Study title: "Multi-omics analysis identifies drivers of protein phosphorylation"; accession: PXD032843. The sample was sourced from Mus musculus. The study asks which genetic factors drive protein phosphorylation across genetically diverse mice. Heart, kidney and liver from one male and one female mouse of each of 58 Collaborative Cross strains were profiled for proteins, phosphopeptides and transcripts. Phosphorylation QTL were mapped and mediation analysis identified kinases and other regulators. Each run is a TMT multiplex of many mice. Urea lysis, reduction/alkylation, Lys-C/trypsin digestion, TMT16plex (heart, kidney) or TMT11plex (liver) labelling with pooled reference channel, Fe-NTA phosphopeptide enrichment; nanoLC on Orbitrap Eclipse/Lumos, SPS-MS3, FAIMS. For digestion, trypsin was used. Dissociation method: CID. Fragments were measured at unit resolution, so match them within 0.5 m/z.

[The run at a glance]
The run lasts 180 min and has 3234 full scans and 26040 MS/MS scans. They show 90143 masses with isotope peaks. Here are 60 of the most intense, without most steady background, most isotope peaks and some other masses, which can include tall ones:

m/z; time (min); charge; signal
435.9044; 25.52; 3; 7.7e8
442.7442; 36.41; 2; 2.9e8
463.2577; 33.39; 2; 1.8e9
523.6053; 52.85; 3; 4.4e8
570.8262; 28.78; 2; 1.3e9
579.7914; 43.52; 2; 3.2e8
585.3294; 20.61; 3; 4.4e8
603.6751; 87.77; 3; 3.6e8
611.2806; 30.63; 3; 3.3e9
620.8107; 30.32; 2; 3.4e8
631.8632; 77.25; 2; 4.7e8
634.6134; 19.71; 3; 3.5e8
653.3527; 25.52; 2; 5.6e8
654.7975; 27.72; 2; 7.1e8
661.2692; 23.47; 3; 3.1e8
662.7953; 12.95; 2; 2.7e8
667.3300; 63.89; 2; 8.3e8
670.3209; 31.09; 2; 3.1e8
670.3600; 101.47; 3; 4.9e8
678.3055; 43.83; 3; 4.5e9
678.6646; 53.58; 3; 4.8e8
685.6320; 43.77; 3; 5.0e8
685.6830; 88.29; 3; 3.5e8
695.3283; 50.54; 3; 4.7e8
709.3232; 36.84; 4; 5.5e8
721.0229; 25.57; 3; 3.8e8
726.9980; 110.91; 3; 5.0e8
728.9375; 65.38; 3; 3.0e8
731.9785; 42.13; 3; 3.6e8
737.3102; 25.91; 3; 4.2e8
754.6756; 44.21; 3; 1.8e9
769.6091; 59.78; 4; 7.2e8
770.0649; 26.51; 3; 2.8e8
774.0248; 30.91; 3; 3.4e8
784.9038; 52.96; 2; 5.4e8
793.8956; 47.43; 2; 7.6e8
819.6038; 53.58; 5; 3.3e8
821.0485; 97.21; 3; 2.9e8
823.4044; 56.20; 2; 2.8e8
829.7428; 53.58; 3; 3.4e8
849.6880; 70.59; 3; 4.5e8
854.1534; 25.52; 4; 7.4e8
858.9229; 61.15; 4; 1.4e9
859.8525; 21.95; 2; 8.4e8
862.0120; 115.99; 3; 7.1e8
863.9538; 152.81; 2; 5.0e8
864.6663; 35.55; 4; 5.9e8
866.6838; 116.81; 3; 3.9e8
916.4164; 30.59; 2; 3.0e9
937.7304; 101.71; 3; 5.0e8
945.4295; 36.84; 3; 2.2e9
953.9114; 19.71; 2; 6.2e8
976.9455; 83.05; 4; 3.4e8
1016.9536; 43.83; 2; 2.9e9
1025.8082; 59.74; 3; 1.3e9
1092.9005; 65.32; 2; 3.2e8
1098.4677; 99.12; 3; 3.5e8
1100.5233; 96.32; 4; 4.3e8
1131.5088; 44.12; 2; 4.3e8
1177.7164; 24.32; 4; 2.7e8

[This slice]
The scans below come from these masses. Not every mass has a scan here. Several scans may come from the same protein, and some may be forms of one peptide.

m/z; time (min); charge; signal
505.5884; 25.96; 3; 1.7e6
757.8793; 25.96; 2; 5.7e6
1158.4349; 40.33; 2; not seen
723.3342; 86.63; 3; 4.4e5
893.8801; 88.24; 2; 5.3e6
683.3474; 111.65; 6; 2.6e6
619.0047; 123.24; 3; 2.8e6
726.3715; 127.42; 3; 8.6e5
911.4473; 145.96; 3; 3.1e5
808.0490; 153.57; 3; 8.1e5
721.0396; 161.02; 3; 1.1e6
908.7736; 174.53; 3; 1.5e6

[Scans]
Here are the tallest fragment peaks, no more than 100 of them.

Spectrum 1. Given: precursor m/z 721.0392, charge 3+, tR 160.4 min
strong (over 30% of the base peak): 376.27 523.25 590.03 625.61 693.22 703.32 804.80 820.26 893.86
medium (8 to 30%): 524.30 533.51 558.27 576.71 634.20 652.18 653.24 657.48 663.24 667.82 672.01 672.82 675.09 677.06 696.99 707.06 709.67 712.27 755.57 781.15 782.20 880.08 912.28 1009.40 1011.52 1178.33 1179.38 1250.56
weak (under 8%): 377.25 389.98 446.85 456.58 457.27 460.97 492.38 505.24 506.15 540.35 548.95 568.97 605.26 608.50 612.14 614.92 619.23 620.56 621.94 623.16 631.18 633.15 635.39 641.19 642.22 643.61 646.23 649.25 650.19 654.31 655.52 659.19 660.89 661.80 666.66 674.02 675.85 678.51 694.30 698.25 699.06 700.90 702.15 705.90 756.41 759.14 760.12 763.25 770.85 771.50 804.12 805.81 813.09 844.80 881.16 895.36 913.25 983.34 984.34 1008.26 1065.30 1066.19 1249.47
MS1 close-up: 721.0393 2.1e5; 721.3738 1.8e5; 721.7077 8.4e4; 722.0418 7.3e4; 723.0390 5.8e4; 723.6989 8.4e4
Annotation: 376.27 y1 +K(tmt), 523.25 y2 +F, 652.18 y3 +E, 781.15 y4 +E, 912.28 y5 +M, 983.34 y6 +A, 1008.26 b7, 1065.30 b8 +G, 533.51 b8++, 1178.33 b9 +L, 590.03 b9++, 1249.47 b10 +A, 625.61 b10++, 755.57 b12++ +ME, 820.26 b13++ +E, 893.86 b14++ +F, 634.20 y3-H2O, 377.25 y1 iso1, 524.30 y2 iso1, 635.39 y3-H2O iso1, 984.34 y6 iso1, 1066.19 b8 iso1
Best candidate: (tmt)-QLS(ph)LEGAGLAMEEFK(tmt), 99%

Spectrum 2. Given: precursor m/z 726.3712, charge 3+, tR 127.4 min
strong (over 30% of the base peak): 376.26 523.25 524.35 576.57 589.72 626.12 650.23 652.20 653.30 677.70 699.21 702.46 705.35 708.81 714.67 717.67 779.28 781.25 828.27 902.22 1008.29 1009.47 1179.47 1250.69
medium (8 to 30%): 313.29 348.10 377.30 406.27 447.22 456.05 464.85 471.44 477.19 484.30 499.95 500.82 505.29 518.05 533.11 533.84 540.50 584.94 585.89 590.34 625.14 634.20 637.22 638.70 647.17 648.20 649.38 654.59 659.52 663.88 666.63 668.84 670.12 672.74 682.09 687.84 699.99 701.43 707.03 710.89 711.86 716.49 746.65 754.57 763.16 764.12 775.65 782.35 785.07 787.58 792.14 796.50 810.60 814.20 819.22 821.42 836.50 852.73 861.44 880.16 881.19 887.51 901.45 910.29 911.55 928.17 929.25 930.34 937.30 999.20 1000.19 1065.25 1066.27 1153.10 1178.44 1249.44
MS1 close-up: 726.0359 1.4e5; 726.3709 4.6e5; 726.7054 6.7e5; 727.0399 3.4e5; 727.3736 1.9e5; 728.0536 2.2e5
Relative to scan 1, this peptide measures about 16.00 Da heavier. The peaks in common include scan 1's b9, b9++, b10, b10++, y1, y2, y3 and y4. Shifted by that mass, divided by the ion's charge: scan 1's b13++ to 828.27, y5 to 928.17, y6 to 999.20.
Annotation: 376.26 y1 +K(tmt), 523.25 y2 +F, 652.20 y3 +E, 781.25 y4 +E, 928.17 y5 +M(ox), 999.20 y6 +A, 649.38 y10++, 880.16 b5, 937.30 b6 +G, 1008.29 b7 +A, 1065.25 b8 +G, 533.11 b8++, 1178.44 b9 +L, 589.72 b9++, 1249.44 b10 +A, 625.14 b10++, 699.21 b11++ +M(ox), 828.27 b13++ +EE, 634.20 y3-H2O, 484.30 b8-H3PO4++, 763.16 b12++ or y4-H2O, 901.45 b14++ or y14-H2O++, 377.30 y1 iso1, 524.35 y2 iso1
Best candidate: (tmt)-QLS(ph)LEGAGLAM(ox)EEFK(tmt), 99%

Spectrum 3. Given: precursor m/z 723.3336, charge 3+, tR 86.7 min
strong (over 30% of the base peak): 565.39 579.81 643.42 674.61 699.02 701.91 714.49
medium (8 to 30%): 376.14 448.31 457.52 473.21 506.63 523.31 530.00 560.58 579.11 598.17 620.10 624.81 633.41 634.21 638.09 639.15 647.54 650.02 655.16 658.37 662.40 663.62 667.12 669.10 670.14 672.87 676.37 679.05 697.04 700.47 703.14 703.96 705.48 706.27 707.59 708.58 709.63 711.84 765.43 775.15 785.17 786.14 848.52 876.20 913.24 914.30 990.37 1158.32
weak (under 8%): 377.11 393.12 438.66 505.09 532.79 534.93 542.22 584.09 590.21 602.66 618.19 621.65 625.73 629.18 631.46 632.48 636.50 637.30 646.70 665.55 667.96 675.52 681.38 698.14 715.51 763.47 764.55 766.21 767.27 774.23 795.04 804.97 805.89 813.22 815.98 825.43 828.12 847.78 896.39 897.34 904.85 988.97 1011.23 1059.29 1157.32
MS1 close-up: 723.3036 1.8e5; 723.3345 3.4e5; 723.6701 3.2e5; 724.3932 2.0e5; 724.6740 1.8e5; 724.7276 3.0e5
Annotation: 376.14 y1 +K(tmt), 523.31 y2 +M(ox), 638.09 y3 +D, 785.17 y4 +F, 913.24 y5 +Q, 506.63 y6++ +V, 590.21 y7++ +S(ph), 646.70 y8++ +L, 876.20 b6, 620.10 y3-H2O, 633.41 y9-H3PO4++, 1157.32 b9-H3PO4, 643.42 b10-H3PO4++, 774.23 b12-H3PO4++, 579.11 b9-H3PO4++ or b8++, 377.11 y1 iso1, 639.15 y3 iso1
Best candidate: (tmt)-EDSEDALS(ph)VQFDM(ox)K(tmt), 98%

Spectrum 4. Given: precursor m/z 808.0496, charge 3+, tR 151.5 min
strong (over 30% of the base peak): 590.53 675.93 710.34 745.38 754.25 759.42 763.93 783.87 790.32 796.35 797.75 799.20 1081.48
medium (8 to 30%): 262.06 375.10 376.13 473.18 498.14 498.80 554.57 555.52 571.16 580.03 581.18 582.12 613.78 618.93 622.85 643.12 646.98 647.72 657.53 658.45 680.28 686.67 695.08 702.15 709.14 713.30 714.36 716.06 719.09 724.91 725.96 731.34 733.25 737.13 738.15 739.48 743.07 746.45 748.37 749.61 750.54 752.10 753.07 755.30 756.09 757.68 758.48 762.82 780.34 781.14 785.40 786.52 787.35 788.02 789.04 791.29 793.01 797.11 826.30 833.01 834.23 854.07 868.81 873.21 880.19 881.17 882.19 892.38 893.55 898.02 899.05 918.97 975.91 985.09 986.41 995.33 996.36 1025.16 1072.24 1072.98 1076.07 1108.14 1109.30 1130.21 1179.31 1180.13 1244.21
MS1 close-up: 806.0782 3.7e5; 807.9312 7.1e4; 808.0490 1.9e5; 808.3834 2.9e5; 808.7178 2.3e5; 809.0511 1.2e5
Annotation: 262.06 y2 +SR, 375.10 y3 +L, 571.16 y5 +PV, 738.15 y6 +S(ph), 985.09 y8 +SC(cam), 1072.24 y9 +S, 657.53 y13++, 882.19 b6, 995.33 b7 +L, 618.93 b10++ +LAG, 675.93 b12++ +GG, 762.82 b14++ +SS, 710.34 b13-H2O++, 1081.48 b9-H3PO4 or b19++, 996.36 b7 iso1
Best candidate: (tmt)-SGS(ph)IVELLAGGGSSC(cam)S(ph)PVLSR, 55%; alternatively (tmt)-S(ph)GSIVELLAGGGSSC(cam)S(ph)PVLSR, 20%; alternatively (tmt)-SGS(ph)IVELLAGGGS(ph)SC(cam)SPVLSR, 10%; alternatively (tmt)-SGS(ph)IVELLAGGGSS(ph)C(cam)SPVLSR, 5%

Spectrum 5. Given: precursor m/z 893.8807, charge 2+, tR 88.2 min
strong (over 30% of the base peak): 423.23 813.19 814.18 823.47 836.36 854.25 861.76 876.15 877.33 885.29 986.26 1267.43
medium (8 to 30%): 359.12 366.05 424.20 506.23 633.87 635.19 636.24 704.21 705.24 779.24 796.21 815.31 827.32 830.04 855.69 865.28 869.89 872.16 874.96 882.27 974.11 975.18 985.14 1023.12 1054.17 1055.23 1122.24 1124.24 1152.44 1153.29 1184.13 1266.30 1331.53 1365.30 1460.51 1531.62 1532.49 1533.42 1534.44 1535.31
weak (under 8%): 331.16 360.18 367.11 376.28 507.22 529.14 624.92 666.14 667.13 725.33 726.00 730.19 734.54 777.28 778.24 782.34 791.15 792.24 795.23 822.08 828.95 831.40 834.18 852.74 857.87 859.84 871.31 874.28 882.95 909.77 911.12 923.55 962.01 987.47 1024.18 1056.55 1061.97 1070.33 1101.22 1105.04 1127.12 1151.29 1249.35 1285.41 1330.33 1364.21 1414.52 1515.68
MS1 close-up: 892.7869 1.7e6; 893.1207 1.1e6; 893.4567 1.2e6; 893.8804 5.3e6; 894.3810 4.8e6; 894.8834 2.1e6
Annotation: 423.23 y3 +FTR, 666.14 y5 +QD, 813.19 y6 +F, 985.14 y8 +GD, 1152.44 y9 +S(ph), 359.12 b1 +(tmt)-E, 506.23 b2 +F, 635.19 b3 +E, 974.11 b6 +S(ph)GD, 1249.35 b8 +FQ, 795.23 y6-H2O, 796.21 y6-NH3, 1054.17 y9-H3PO4, 1330.33 y11-H3PO4, 704.21 b4-H3PO4, 876.15 b6-H3PO4, 1151.29 b8-H3PO4, 1266.30 b9-H3PO4, 331.16 a1, 360.18 b1 iso1, 424.20 y3 iso1, 507.22 b2 iso1, 636.24 b3 iso1, 1153.29 y9 iso1
Best candidate: (tmt)-EFES(ph)GDFQDFTR, 99%

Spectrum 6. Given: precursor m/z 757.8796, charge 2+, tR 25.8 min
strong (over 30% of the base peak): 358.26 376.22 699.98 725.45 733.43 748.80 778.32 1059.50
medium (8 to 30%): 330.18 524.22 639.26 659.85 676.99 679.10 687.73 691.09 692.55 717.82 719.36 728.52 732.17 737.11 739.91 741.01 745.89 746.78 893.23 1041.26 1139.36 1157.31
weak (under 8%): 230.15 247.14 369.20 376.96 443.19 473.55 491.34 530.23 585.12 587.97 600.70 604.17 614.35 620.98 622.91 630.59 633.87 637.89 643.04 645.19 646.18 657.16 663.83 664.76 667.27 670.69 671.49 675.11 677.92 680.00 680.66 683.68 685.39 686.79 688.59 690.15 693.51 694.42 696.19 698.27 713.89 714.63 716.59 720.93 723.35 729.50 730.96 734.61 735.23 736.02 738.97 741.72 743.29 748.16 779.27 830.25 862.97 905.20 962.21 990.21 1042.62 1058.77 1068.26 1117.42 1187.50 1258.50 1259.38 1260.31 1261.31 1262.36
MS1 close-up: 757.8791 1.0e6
Annotation: 376.22 y1 +K(tmt), 691.09 y4 +SID, 778.32 y5 +S, 1157.31 y8 +PS(ph)D, 737.11 b4, 1139.36 b8, 962.21 y7-H3PO4, 1059.50 y8-H3PO4, 524.22 b3-H3PO4, 639.26 b4-H3PO4, 1041.26 b8-H3PO4, 330.18 a1, 358.26 b1 or y1-H2O, 893.23 y6 or b6-H2O, 748.80 parent-H2O++, 779.27 y5 iso1
Best candidate: (tmt)-QPS(ph)DSSIDK(tmt), 98%

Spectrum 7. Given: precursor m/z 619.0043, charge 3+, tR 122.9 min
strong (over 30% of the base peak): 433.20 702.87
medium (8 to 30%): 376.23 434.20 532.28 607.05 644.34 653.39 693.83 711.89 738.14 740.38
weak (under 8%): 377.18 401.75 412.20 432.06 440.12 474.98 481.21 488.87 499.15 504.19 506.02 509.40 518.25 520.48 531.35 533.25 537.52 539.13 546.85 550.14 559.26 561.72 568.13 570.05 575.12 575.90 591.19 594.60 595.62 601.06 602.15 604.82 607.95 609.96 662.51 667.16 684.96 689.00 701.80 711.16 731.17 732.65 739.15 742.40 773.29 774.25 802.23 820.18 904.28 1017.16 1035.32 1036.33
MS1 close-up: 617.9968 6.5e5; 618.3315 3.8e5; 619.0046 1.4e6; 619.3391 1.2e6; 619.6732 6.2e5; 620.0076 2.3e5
Annotation: 376.23 y1 +K(tmt), 433.20 y2 +G, 532.28 y3 +V, 559.26 y10++, 738.14 b4, 1035.32 b7 +PSI, 546.85 b8++ +G, 575.12 b9++ +G, 711.89 b12++ +SSV, 740.38 b13++ +G, 653.39 b11-H2O++, 702.87 b12-H2O++, 607.05 y11-H2O++ or b3-H2O, 377.18 y1 iso1, 434.20 y2 iso1, 533.25 y3 iso1, 739.15 b4 iso1, 1036.33 b7 iso1
Best candidate: (tmt)-S(ph)LDLPSIGGSSVGK(tmt), 75%; alternatively (tmt)-SLDLPS(ph)IGGSSVGK(tmt), 15%

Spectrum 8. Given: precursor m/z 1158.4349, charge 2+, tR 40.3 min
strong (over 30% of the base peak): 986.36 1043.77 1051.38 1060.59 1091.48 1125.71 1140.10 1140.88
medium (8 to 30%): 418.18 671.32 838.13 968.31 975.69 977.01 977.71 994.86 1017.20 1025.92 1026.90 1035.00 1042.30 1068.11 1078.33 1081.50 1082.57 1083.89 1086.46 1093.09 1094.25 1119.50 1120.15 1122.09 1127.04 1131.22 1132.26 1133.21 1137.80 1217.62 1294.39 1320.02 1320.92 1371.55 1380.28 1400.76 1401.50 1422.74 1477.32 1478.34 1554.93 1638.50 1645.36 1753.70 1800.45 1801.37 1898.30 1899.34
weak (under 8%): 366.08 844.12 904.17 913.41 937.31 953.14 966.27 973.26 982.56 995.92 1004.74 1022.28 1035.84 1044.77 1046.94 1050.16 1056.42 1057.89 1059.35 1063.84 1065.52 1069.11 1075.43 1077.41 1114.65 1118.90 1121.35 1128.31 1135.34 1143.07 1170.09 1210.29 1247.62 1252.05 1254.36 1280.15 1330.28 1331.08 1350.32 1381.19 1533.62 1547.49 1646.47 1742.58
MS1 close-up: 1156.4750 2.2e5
Annotation: 966.27 y8, 1081.50 y9 +D, 1645.36 y13, 1898.30 y16 +PGV, 418.18 b2 +(tmt)-ST, 671.32 b5 +PGV, 953.14 b7 +S(ph)D, 1068.11 b8 +D, 1350.32 b10 +S(ph)D, 1638.50 b12 +QC(cam), 1753.70 b13 +D, 1547.49 y13-H3PO4, 1800.45 y16-H3PO4, 1050.16 b8-H2O, 1742.58 b14-H3PO4, 986.36 b16-H3PO4++, 1043.77 b17-H3PO4++, 838.13 y7 or b6, 1380.28 y12-H3PO4 or b11-H3PO4, 1478.34 y12 or b11, 1069.11 b8 iso1, 1899.34 y16 iso1
Best candidate: (tmt)-STPGVS(ph)DDS(ph)DQC(cam)DSTQDI, 85%

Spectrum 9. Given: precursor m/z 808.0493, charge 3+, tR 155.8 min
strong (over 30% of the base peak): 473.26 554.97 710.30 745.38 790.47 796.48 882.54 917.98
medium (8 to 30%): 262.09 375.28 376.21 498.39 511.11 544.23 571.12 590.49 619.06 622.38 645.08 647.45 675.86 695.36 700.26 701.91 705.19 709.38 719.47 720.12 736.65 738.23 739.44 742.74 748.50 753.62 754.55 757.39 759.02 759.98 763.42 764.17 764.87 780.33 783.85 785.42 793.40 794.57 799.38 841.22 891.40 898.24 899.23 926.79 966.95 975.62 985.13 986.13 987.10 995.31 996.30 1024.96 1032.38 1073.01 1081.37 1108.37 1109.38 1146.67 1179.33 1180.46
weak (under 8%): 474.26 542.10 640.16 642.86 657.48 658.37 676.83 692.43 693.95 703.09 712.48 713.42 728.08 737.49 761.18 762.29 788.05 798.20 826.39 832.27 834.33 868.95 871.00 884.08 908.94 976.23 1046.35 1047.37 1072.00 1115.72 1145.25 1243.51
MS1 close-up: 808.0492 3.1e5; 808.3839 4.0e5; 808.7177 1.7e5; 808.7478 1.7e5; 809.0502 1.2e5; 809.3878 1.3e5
Annotation: 262.09 y2 +SR, 375.28 y3 +L, 1243.51 y12, 622.38 y12++, 882.54 b6, 554.97 b8++ +LL, 619.06 b10++ +AG, 647.45 b11++ +G, 675.86 b12++ +G, 719.47 b13++ +S, 1081.37 b19++, 710.30 b13-H2O++, 1032.38 b19-H3PO4++, 1115.72 b20-H2O++
Best candidate: (tmt)-SGS(ph)IVELLAGGGSSC(cam)S(ph)PVLSR, 60%; alternatively (tmt)-S(ph)GSIVELLAGGGSSC(cam)S(ph)PVLSR, 25%; alternatively (tmt)-SGS(ph)IVELLAGGGSS(ph)C(cam)SPVLSR, 5%

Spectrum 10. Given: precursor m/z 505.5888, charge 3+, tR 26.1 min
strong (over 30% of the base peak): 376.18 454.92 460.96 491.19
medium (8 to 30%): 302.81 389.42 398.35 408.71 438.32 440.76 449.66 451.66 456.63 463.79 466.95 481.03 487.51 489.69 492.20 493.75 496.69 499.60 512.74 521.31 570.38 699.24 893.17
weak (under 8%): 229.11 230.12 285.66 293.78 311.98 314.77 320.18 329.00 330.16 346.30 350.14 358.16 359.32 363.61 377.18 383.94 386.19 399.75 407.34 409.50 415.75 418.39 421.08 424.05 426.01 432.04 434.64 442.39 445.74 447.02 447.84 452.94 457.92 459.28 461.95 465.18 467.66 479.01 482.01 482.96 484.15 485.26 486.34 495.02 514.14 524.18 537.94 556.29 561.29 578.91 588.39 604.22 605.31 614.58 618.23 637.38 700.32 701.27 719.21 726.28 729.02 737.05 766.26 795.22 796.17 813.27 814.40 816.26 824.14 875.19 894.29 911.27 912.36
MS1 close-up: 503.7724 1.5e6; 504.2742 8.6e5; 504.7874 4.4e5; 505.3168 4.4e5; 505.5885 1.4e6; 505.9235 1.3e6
Annotation: 376.18 y1 +K(tmt), 491.19 y2 +D, 604.22 y3 +I, 302.81 y3++, 389.42 y5++ +SS, 454.92 b2 +(tmt)-QP, 824.14 b5 +S(ph)DS, 911.27 b6 +S, 456.63 b6++, 512.74 b7++ +I, 524.18 b3-H3PO4, 320.18 b4-H3PO4++, 363.61 b5-H3PO4++, 813.27 b6-H3PO4, 463.79 b7-H3PO4++, 521.31 b8-H3PO4++, 570.38 b8++ or y8-H2O++, 893.17 y6 or b6-H2O, 499.60 parent-H2O+++, 377.18 y1 iso1, 492.20 y2 iso1, 605.31 y3 iso1, 814.40 b6-H3PO4 iso1, 912.36 b6 iso1
Best candidate: (tmt)-QPS(ph)DSSIDK(tmt), 98%

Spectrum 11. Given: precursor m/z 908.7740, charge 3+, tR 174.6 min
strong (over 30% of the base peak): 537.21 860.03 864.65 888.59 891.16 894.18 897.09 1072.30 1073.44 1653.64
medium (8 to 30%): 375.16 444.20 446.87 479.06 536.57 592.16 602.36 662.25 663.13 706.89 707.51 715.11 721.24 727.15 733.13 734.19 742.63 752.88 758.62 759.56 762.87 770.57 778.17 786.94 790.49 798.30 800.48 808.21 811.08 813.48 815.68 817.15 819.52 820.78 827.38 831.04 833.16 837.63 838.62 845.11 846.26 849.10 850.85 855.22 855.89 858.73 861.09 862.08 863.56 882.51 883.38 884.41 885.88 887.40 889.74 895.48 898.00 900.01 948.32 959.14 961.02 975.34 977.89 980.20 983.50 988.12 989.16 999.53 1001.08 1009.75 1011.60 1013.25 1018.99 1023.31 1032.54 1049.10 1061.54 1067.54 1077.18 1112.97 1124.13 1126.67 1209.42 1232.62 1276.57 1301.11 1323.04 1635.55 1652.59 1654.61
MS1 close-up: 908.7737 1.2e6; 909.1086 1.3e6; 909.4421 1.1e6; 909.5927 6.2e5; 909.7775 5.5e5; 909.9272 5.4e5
Annotation: 662.25 y4, 864.65 y6 +DS, 770.57 y12++, 663.13 y4 iso1
Best candidate: (tmt)-ELY(ph)HSDMISINFTDSSQAK(tmt), 35%; alternatively (tmt)-ELYHSDMISINFTDS(ph)SQAK(tmt), 20%; alternatively (tmt)-ELYHS(ph)DMISINFTDSSQAK(tmt), 15%; alternatively (tmt)-ELYHSDMIS(ph)INFTDSSQAK(tmt), 10%

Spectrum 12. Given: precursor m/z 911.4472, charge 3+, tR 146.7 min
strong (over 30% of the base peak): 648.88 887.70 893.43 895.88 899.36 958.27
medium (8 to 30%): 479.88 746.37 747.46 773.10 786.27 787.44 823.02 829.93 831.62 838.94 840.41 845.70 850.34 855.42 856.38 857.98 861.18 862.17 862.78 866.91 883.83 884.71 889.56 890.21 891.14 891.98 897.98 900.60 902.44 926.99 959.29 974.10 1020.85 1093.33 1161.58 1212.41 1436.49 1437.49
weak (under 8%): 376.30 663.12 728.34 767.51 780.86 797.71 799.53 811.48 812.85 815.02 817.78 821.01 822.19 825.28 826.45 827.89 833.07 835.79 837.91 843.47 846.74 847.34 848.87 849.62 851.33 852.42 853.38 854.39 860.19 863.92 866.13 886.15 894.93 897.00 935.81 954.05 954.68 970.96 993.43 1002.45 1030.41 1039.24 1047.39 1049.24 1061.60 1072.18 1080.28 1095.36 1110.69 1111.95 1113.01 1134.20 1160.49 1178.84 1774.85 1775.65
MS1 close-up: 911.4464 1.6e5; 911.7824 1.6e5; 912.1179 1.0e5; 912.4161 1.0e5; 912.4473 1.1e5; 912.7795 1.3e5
Annotation: 861.18 y7, 958.27 y8 +P, 648.88 y11++ +PQL, 889.56 y15++, 974.10 y17++ +PA, 1030.41 y18++ +L, 786.27 b6, 1436.49 b12, 831.62 b14++ +PQ, 887.70 b15++ +L, 1093.33 b19++, 822.19 b14-H2O++, 838.94 b15-H3PO4++, 935.81 b17-H3PO4++, 993.43 b18-H3PO4++, 787.44 b6 iso1, 862.17 y7 iso1, 959.29 y8 iso1, 1437.49 b12 iso1
Best candidate: (tmt)-AGSVELPASS(ph)PMPQLPPDTLEMR, 80%; alternatively (tmt)-AGSVELPAS(ph)SPMPQLPPDTLEMR, 15%

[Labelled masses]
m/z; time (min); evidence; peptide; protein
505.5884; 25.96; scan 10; (tmt)-QPS(ph)DSSIDK(tmt); Htt
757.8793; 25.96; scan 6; (tmt)-QPS(ph)DSSIDK(tmt); Htt
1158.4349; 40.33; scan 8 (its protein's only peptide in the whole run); (tmt)-STPGVS(ph)DDS(ph)DQC(cam)DSTQDI; Dtnbp1 (rests on one peptide)
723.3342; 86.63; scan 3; (tmt)-EDSEDALS(ph)VQFDM(ox)K(tmt); Synrg
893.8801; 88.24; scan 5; (tmt)-EFES(ph)GDFQDFTR; Synrg
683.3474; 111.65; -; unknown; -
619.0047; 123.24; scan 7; (tmt)-S(ph)LDLPSIGGSSVGK(tmt) (site uncertain); Synrg
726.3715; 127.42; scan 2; (tmt)-QLS(ph)LEGAGLAM(ox)EEFK(tmt); Synrg
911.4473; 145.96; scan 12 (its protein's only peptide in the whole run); (tmt)-AGSVELPASS(ph)PMPQLPPDTLEMR (site uncertain); Rpp25l (rests on one peptide)
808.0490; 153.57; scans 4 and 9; (tmt)-SGS(ph)IVELLAGGGSSC(cam)S(ph)PVLSR (site uncertain); Htt
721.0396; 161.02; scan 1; (tmt)-QLS(ph)LEGAGLAMEEFK(tmt); Synrg
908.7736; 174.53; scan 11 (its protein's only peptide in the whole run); (tmt)-ELY(ph)HSDMISINFTDSSQAK(tmt) (only a guess); Serpina1f, if the peptide is right (rests on one peptide)

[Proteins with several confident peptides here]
- Scans 1, 2, 3, 5 and 7: 4 peptides of Synergin gamma (Synrg, Q5SV85). These scans cover residues 742-756, 804-831 and 971-982 of its 1306 residues.
- Scans 4, 6, 9 and 10: 2 peptides of Huntingtin (Htt, P42859). These scans cover residues 396-416 and 618-626 of its 3119 residues.